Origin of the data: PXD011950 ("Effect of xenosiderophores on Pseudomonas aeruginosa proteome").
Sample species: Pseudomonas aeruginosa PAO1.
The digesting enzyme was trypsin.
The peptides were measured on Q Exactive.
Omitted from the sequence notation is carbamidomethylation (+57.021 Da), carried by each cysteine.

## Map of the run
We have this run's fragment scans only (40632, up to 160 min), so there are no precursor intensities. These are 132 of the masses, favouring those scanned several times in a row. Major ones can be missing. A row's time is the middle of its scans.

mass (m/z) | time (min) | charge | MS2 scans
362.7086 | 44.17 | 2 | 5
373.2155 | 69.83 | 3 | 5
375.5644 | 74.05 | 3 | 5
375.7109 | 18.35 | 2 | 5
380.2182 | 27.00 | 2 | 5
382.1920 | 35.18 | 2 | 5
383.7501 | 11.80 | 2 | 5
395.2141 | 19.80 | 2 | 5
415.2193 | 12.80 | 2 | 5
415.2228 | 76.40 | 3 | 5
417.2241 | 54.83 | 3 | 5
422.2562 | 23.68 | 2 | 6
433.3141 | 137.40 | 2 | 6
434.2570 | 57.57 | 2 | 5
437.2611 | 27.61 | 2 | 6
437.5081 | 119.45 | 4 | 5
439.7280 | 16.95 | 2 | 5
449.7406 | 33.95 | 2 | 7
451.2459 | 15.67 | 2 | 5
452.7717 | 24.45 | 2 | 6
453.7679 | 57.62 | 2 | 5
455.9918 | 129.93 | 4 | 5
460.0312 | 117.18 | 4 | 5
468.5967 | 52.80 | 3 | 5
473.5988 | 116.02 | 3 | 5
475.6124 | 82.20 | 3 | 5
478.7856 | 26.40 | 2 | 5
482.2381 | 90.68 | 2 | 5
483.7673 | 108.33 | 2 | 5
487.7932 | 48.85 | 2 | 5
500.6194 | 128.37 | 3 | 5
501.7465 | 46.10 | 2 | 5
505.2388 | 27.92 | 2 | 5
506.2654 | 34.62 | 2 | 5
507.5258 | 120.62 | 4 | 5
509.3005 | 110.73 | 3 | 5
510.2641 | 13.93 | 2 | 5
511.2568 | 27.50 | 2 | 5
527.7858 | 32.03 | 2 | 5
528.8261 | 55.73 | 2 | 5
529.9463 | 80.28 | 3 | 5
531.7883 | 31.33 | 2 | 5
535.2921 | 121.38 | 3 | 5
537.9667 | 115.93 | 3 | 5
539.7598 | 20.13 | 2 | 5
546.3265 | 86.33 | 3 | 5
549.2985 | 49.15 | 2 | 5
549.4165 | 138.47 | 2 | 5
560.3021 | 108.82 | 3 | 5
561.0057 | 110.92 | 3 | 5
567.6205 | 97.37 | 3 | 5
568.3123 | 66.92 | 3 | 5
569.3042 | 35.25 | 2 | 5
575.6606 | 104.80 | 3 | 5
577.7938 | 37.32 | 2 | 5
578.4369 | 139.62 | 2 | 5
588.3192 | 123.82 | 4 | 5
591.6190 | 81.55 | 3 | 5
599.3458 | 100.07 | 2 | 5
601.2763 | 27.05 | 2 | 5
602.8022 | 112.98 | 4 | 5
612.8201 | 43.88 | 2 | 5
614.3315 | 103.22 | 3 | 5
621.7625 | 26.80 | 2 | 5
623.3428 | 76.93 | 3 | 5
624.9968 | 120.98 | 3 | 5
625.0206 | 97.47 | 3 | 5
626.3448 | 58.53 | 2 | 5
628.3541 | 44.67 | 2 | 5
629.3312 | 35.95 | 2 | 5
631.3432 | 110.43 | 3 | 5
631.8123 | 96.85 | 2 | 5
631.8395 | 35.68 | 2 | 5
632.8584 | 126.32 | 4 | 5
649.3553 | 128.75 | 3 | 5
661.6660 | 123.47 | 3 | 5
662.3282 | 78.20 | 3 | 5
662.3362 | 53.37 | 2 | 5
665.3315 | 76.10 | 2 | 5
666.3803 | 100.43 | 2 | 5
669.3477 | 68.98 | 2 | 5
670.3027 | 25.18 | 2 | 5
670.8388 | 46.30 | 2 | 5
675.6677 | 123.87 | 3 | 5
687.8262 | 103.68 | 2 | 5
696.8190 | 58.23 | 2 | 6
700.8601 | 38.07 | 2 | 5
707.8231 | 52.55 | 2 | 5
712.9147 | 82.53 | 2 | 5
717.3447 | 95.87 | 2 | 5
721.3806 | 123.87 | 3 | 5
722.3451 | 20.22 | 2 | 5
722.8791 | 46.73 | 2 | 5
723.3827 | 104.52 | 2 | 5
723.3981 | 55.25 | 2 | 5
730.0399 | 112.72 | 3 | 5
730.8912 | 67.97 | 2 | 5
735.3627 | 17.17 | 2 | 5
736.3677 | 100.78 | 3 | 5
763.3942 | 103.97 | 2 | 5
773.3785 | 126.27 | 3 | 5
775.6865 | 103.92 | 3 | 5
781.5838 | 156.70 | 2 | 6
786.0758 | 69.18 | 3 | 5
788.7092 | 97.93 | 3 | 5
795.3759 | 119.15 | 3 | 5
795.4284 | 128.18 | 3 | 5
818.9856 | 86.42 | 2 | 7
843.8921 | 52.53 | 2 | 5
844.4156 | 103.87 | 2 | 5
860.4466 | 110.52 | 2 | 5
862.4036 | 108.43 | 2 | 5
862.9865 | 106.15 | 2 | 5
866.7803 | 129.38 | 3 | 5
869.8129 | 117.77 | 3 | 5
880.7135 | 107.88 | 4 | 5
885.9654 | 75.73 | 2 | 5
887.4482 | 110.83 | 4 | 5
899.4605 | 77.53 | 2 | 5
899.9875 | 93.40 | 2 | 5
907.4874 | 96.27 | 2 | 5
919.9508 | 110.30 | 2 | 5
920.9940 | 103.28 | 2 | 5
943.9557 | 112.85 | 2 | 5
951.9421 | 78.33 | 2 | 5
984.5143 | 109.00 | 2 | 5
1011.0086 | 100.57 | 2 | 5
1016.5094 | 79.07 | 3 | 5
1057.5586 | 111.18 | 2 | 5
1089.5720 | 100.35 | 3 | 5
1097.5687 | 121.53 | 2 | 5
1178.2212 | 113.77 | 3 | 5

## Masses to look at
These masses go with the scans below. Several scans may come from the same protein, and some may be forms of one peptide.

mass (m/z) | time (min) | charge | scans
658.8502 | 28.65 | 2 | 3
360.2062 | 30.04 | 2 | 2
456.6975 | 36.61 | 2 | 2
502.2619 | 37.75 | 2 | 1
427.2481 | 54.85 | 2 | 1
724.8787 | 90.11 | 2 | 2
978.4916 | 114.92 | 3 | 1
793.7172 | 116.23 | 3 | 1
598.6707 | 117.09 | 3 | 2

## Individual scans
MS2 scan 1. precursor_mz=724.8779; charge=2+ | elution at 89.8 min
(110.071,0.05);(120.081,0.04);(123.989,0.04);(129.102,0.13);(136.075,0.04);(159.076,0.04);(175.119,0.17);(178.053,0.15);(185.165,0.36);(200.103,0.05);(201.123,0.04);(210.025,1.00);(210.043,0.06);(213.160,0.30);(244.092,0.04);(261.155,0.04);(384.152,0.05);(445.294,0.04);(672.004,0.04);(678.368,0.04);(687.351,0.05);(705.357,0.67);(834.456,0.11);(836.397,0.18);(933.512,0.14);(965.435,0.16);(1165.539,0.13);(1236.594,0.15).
Proposed sequence: VLASLEMPPSYNK, probability 99%
From: Transcriptional regulator FleQ (fleQ, G3XCV0)
Peaks accounted for: 261.16 = y2, 705.36 = y6, 836.40 = y7, 965.44 = y8, 1236.59 = y11, 213.16 = b2, 129.10 = y1-H2O, 687.35 = y6-H2O, 185.17 = a2, 159.08 = int(AS), 201.12 = int(SL), 136.08 = imm(Y)

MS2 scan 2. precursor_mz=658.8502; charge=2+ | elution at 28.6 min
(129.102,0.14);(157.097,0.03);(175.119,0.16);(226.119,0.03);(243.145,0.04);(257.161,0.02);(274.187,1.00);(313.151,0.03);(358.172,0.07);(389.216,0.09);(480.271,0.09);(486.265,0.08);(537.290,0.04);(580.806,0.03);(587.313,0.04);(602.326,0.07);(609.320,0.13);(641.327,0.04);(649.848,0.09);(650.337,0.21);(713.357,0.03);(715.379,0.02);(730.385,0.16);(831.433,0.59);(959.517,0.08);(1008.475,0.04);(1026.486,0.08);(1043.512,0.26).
Proposed sequence: VGSNKTQNVDVR, probability 99%
From: Transcriptional regulator FleQ (fleQ, G3XCV0)
Peaks accounted for: 175.12 = y1, 274.19 = y2, 389.22 = y3, 602.33 = y5, 730.39 = y6, 831.43 = y7, 959.52 = y8, 480.27 = y8²⁺, 537.29 = y9²⁺, 580.81 = y10²⁺, 609.32 = y11²⁺, 157.10 = b2, 358.17 = b4, 486.27 = b5, 587.31 = b6, 715.38 = b7, 1043.51 = b10, 257.16 = y2-NH3, 713.36 = y6-NH3, 226.12 = b3-H2O, 1026.49 = b10-NH3, 129.10 = a2, 649.85 = parent-H2O²⁺, 650.34 = parent-NH3²⁺, 243.15 = int(NK)

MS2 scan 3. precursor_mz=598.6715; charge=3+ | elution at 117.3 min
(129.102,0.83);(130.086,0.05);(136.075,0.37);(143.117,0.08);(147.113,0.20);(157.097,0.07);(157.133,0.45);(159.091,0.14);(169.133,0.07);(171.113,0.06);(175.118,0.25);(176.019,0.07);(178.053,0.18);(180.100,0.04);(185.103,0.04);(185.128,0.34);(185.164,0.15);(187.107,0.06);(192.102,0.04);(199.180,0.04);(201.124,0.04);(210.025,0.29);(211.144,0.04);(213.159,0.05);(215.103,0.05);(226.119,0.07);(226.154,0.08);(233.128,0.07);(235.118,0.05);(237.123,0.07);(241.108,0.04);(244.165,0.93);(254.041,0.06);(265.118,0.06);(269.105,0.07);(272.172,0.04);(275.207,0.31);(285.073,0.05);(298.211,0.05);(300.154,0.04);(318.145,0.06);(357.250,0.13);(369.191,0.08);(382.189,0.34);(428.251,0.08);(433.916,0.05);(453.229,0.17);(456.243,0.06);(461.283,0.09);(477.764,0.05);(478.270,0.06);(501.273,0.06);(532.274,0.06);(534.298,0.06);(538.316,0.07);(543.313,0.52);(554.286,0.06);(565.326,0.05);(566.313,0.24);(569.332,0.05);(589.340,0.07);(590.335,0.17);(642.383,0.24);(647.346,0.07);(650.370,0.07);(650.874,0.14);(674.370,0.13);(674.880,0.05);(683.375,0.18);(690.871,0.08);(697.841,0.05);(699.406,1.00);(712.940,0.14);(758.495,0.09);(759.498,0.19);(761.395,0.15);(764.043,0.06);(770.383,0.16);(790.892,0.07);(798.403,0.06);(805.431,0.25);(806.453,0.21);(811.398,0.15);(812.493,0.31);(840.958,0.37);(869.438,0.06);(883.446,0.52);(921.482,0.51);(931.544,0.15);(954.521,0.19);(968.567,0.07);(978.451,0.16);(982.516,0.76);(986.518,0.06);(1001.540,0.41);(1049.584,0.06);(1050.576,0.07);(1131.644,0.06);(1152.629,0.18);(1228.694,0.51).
Proposed sequence: LAIMHPYGVIGVGELPK, probability 99%
From: Transcriptional regulator FleQ (fleQ, G3XCV0)
Peaks accounted for: 147.11 = y1, 244.17 = y2, 357.25 = y3, 543.31 = y5, 642.38 = y6, 699.41 = y7, 812.49 = y8, 968.57 = y10, 1131.64 = y11, 1228.69 = y12, 683.38 = y13²⁺, 805.43 = y15²⁺, 840.96 = y16²⁺, 185.13 = b2, 298.21 = b3, 566.31 = b5, 883.45 = b8, 982.52 = b9, 1152.63 = b11, 129.10 = y1-H2O, 130.09 = y1-NH3, 226.15 = y2-H2O, 674.37 = y13-H2O²⁺, 157.13 = a2, 538.32 = a5, 954.52 = a9, 143.12 = int(IG-CO), 157.10 = int(GV), 171.11 = int(IG), 185.16 = int(VI-CO), 211.14 = int(LP), 213.16 = int(VI), 235.12 = int(HP), 269.11 = int(MH), 300.15 = int(GEL), 318.15 = int(PYG), 382.19 = int(IMH), 453.23 = int(AIMH), 136.08 = imm(Y)

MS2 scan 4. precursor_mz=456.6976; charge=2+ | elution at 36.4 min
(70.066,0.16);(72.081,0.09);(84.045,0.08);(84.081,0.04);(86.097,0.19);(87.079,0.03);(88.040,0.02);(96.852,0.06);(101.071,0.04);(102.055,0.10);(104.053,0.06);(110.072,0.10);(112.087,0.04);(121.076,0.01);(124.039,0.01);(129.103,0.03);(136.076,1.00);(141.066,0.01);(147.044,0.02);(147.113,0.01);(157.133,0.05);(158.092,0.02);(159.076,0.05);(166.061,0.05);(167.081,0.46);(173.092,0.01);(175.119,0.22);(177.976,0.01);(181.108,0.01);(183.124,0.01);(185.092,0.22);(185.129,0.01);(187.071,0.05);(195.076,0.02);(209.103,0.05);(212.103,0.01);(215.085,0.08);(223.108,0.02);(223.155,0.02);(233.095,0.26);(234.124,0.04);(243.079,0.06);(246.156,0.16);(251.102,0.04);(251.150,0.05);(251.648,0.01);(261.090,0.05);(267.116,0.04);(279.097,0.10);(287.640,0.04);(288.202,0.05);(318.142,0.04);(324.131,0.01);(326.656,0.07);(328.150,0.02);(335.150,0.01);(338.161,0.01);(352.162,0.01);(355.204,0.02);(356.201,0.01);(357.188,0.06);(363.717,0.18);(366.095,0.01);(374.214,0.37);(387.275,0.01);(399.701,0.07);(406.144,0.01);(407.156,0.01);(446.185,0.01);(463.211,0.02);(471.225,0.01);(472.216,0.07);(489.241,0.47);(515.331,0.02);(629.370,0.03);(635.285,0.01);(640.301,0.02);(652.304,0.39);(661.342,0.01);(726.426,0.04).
Proposed sequence: EMYDQAR, probability 99%
From: Transcriptional regulator FleQ (fleQ, G3XCV0)
Peaks accounted for: 175.12 = y1, 246.16 = y2, 374.21 = y3, 489.24 = y4, 652.30 = y5, 326.66 = y5²⁺, 261.09 = b2, 158.09 = y1-NH3, 356.20 = y3-H2O, 357.19 = y3-NH3, 472.22 = y4-NH3, 318.14 = y5-NH3²⁺, 243.08 = b2-H2O, 406.14 = b3-H2O, 102.06 = a1, 233.10 = a2, 251.10 = int(YD-CO), 279.10 = int(YD), 407.16 = int(YDQ), 84.05 = imm(E-H2O), 88.04 = imm(D), 101.07 = imm(Q), 104.05 = imm(M), 112.09 = imm(R-NH3), 136.08 = imm(Y)

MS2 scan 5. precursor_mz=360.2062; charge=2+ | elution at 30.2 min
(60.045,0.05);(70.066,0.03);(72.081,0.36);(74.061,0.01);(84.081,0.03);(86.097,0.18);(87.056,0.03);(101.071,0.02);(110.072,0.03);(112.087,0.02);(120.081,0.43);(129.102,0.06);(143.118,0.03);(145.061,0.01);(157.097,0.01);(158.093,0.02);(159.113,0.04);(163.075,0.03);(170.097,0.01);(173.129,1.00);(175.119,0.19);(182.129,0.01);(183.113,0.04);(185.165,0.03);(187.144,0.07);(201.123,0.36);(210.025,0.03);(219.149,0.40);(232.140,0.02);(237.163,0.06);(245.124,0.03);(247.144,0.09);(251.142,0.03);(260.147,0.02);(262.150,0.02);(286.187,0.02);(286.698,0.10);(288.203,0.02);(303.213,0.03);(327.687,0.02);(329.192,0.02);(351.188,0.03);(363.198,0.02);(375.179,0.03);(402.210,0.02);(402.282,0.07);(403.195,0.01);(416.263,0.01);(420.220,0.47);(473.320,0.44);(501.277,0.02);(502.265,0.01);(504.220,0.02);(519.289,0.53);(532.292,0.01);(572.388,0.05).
Proposed sequence: SLVGTSR, probability 98%
From: Transcriptional regulator FleQ (fleQ, G3XCV0)
Peaks accounted for: 175.12 = y1, 262.15 = y2, 363.20 = y3, 420.22 = y4, 519.29 = y5, 260.15 = y5²⁺, 201.12 = b2, 158.09 = y1-NH3, 245.12 = y2-NH3, 402.21 = y4-H2O, 403.20 = y4-NH3, 501.28 = y5-H2O, 502.27 = y5-NH3, 251.14 = y5-H2O²⁺, 183.11 = b2-H2O, 60.05 = a1, 173.13 = a2, 129.10 = int(VG-CO), 157.10 = int(VG), 72.08 = imm(V), 74.06 = imm(T), 86.10 = imm(L/I), 112.09 = imm(R-NH3)

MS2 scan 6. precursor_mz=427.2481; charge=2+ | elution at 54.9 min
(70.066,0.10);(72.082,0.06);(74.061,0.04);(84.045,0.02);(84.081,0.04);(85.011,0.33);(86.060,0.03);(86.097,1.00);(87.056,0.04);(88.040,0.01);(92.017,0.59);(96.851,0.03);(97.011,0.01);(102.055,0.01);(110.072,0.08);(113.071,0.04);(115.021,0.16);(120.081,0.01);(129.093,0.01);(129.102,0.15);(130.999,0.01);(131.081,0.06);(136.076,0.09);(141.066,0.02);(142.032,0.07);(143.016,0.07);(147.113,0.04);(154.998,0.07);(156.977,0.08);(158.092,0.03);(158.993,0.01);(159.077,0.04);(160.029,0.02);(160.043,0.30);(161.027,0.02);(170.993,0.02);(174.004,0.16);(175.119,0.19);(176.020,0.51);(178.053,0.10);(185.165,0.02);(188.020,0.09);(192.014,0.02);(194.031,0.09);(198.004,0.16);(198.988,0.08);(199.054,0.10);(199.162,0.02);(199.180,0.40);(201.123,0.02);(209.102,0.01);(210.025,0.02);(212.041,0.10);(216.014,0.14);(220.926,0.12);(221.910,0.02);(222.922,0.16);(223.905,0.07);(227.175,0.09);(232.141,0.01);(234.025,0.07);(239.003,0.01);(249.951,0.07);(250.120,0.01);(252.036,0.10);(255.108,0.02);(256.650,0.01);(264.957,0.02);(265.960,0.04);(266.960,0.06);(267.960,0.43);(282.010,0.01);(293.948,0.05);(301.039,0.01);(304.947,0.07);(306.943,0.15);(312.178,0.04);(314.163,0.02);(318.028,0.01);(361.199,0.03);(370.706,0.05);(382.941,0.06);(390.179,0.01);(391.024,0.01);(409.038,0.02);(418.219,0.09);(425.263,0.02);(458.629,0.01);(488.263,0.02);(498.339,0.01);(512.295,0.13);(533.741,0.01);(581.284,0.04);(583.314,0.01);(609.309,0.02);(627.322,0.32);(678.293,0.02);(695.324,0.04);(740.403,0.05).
Proposed sequence: LLDSLHR, probability 99%
From: Transcriptional regulator FleQ (fleQ, G3XCV0)
Peaks accounted for: 175.12 = y1, 312.18 = y2, 425.26 = y3, 512.30 = y4, 256.65 = y4²⁺, 627.32 = y5, 314.16 = y5²⁺, 740.40 = y6, 370.71 = y6²⁺, 227.18 = b2, 158.09 = y1-NH3, 609.31 = y5-H2O, 199.18 = a2, 86.10 = imm(L/I), 88.04 = imm(D), 110.07 = imm(H)

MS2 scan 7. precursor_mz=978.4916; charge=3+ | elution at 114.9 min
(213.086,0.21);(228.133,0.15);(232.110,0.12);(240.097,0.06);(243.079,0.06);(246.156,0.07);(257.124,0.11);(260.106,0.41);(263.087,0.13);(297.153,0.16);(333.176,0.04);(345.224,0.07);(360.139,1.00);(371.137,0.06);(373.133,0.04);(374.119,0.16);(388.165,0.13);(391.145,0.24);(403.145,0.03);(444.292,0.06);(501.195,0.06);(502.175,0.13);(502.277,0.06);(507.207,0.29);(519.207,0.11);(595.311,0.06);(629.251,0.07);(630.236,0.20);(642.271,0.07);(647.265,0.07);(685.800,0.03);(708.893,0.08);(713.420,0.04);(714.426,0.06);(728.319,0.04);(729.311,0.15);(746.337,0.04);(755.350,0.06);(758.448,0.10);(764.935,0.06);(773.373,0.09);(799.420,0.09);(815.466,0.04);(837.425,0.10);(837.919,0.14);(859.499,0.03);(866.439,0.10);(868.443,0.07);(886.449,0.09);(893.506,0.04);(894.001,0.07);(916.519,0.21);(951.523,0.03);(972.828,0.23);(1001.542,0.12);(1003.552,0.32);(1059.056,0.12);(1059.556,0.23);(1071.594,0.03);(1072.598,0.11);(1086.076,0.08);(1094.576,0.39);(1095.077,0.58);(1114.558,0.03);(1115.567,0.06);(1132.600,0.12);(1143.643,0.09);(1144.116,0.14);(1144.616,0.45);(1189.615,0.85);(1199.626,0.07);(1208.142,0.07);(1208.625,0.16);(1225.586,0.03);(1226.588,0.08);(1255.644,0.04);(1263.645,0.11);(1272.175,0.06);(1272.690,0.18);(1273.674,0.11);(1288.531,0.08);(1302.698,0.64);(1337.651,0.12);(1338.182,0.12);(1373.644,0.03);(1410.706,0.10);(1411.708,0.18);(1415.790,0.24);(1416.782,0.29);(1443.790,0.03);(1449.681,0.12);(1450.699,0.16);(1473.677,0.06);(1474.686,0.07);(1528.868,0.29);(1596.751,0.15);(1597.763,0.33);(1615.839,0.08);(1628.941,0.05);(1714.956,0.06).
Proposed sequence: QMMQQVADTDASVLILGESGTGKEVVAR, probability 99%
From: Transcriptional regulator FleQ (fleQ, G3XCV0)
Peaks accounted for: 246.16 = y2, 345.22 = y3, 444.29 = y4, 758.45 = y7, 859.50 = y8, 916.52 = y9, 1003.55 = y10, 502.28 = y10²⁺, 1132.60 = y11, 1189.62 = y12, 595.31 = y12²⁺, 1302.70 = y13, 1415.79 = y14, 1528.87 = y15, 764.94 = y15²⁺, 1714.96 = y17, 893.51 = y18²⁺, 1001.54 = y20²⁺, 1059.06 = y21²⁺, 1094.58 = y22²⁺, 1144.12 = y23²⁺, 1208.14 = y24²⁺, 1272.18 = y25²⁺, 260.11 = b2, 391.15 = b3, 519.21 = b4, 647.27 = b5, 746.34 = b6, 1115.57 = y11-NH3, 1199.63 = y24-NH3²⁺, 1263.65 = y25-NH3²⁺, 243.08 = b2-NH3, 373.13 = b3-H2O, 374.12 = b3-NH3, 501.20 = b4-H2O, 502.18 = b4-NH3, 629.25 = b5-H2O, 630.24 = b5-NH3, 728.32 = b6-H2O, 729.31 = b6-NH3, 1288.53 = b12-H2O, 232.11 = a2, 972.83 = parent-NH3³⁺, 228.13 = int(QV), 257.12 = int(QQ), 263.09 = int(MM), 388.17 = int(MQQ), 403.15 = int(ADTD), 894.00 = y18²⁺ iso1, 1059.56 = y21²⁺ iso1, 1095.08 = y22²⁺ iso1, 1416.78 = y14 iso1

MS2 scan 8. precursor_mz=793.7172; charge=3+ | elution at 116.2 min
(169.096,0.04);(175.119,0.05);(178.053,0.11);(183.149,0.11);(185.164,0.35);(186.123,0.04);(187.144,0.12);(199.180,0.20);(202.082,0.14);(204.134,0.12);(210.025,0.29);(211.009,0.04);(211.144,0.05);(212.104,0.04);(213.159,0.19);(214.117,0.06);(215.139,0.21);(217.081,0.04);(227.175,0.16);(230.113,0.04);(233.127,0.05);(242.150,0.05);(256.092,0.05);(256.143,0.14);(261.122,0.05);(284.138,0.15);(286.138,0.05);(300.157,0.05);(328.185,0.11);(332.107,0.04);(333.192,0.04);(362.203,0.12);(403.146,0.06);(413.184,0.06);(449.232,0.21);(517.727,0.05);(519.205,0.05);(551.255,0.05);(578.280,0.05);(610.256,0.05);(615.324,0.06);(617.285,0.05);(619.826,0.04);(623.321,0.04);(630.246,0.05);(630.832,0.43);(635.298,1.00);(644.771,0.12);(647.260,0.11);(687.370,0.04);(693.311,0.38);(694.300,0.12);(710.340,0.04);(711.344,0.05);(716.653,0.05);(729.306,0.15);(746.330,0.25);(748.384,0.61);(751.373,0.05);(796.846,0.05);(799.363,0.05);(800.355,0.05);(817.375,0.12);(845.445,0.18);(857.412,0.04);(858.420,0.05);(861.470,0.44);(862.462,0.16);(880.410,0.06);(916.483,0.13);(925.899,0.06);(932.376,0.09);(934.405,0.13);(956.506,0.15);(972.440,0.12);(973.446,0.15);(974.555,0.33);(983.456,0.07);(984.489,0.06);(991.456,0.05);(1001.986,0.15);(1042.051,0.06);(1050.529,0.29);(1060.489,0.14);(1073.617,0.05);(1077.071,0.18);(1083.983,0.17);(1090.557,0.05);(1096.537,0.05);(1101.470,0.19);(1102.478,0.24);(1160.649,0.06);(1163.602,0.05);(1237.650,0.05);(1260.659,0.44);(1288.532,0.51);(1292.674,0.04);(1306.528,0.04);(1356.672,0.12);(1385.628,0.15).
Against scan 7, this peptide measures about 554.32 Da lighter. The peaks in common include that scan's b4, b5 and b6. Shifted by that mass: scan 7's y9 to 362.20 (y4 here), y10 to 449.23 (y5 here), y11 to 578.28 (y6 here), y12 to 635.30 (y7 here), y13 to 748.38 (y8 here).
Proposed sequence: QMMQQVADTDASVLILGESGTGK, probability 90%
From: Transcriptional regulator FleQ (fleQ, G3XCV0)
Peaks accounted for: 204.13 = y2, 362.20 = y4, 449.23 = y5, 578.28 = y6, 635.30 = y7, 748.38 = y8, 861.47 = y9, 974.56 = y10, 1073.62 = y11, 1160.65 = y12, 519.21 = b4, 647.26 = b5, 746.33 = b6, 817.38 = b7, 1306.53 = b12, 186.12 = y2-H2O, 617.29 = y7-H2O, 630.25 = b5-NH3, 729.31 = b6-NH3, 799.36 = b7-H2O, 800.36 = b7-NH3, 1288.53 = b12-H2O, 286.14 = int(VAD), 300.16 = int(LGE), 332.11 = int(DTD), 403.15 = int(ADTD)
Apparently also in the isolation window: TLLPIGLEEQYGVR, charge 2, m/z 794.44; its peaks: 175.12 = y1, 215.14 = b2, 751.37 = y6, 880.41 = y7, 1163.60 = y10, 1260.66 = y11

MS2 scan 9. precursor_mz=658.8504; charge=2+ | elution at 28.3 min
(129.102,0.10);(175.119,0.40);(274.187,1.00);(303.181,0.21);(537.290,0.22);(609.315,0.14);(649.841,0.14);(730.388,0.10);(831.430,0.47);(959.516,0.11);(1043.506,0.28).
Same precursor as scan 2 and at about the same time. The peaks in common include scan 2's b10, y1, y2, y6, y7, y8, y9²⁺ and y11²⁺.
Proposed sequence: VGSNKTQNVDVR, probability 99%
From: Transcriptional regulator FleQ (fleQ, G3XCV0)
Peaks accounted for: 175.12 = y1, 274.19 = y2, 730.39 = y6, 831.43 = y7, 959.52 = y8, 537.29 = y9²⁺, 609.32 = y11²⁺, 1043.51 = b10, 129.10 = a2, 649.84 = parent-H2O²⁺

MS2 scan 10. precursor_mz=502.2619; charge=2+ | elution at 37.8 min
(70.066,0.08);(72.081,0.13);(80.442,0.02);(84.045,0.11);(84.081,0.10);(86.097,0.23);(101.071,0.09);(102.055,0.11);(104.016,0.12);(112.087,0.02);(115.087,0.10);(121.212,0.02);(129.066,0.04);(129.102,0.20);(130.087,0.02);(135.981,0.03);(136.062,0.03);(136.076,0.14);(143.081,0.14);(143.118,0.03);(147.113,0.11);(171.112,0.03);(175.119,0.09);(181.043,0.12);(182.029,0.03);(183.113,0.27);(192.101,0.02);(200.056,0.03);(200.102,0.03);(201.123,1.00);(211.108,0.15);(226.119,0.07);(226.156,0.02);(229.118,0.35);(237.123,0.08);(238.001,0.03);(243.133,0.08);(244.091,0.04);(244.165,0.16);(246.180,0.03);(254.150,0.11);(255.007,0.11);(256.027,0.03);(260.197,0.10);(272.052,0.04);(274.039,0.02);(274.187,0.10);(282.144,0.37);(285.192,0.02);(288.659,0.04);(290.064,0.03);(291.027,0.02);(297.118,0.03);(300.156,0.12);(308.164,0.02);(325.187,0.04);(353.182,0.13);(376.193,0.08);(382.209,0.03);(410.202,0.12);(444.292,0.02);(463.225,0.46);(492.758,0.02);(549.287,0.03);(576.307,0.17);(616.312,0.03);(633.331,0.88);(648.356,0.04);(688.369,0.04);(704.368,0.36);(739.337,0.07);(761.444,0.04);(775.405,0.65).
Proposed sequence: EVAAGLSNSR, probability 99%
From: Transcriptional regulator FleQ (fleQ, G3XCV0)
Peaks accounted for: 175.12 = y1, 376.19 = y3, 463.23 = y4, 576.31 = y5, 288.66 = y5²⁺, 633.33 = y6, 704.37 = y7, 775.41 = y8, 229.12 = b2, 300.16 = b3, 308.16 = y6-H2O²⁺, 211.11 = b2-H2O, 282.14 = b3-H2O, 353.18 = b4-H2O, 410.20 = b5-H2O, 102.06 = a1, 201.12 = a2, 101.07 = int(AG-CO), 115.09 = int(AA-CO), 129.07 = int(AG), 143.08 = int(AA), 143.12 = int(VA-CO), 171.11 = int(VA), 200.10 = int(AAG), 72.08 = imm(V), 84.05 = imm(E-H2O), 86.10 = imm(L/I), 112.09 = imm(R-NH3)

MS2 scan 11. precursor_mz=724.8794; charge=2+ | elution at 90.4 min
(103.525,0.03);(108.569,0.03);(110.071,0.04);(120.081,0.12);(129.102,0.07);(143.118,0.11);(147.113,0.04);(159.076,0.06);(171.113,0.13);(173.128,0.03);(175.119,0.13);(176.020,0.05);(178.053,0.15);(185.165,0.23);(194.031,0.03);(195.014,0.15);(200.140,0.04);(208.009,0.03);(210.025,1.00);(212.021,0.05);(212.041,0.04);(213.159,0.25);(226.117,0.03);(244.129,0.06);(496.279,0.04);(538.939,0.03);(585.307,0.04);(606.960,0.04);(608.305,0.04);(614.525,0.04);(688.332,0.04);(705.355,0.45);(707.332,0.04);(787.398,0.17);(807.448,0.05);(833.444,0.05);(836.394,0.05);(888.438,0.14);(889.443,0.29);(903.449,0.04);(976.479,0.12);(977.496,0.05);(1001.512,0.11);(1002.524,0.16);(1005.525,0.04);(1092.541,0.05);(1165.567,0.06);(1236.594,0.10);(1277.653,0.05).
Same precursor as scan 1. Shared peaks include that scan's b2, y6, y7 and y11.
Proposed sequence: VLASLEMPPSYNK, probability 99%
From: Transcriptional regulator FleQ (fleQ, G3XCV0)
Peaks accounted for: 147.11 = y1, 608.31 = y5, 705.36 = y6, 836.39 = y7, 1165.57 = y10, 1236.59 = y11, 213.16 = b2, 129.10 = y1-H2O, 244.13 = y2-NH3, 688.33 = y6-NH3, 185.17 = a2

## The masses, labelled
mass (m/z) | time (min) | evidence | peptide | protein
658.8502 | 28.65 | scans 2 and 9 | VGSNKTQNVDVR | fleQ
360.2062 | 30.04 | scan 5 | SLVGTSR | fleQ
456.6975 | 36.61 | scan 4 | EMYDQAR | fleQ
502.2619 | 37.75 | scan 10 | EVAAGLSNSR | fleQ
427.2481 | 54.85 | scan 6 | LLDSLHR | fleQ
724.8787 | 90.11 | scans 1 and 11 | VLASLEMPPSYNK | fleQ
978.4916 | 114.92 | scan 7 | QMMQQVADTDASVLILGESGTGKEVVAR | fleQ
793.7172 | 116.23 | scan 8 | QMMQQVADTDASVLILGESGTGK | fleQ
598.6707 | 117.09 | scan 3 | LAIMHPYGVIGVGELPK | fleQ

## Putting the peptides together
- Scans 1, 2, 3, 4, 5, 6, 7, 8, 9, 10 and 11: 9 peptides of Transcriptional regulator FleQ (fleQ, G3XCV0). These scans cover residues 41-50, 101-120, 126-132, 145-151, 158-185, 270-281 and 372-388 of its 490 residues.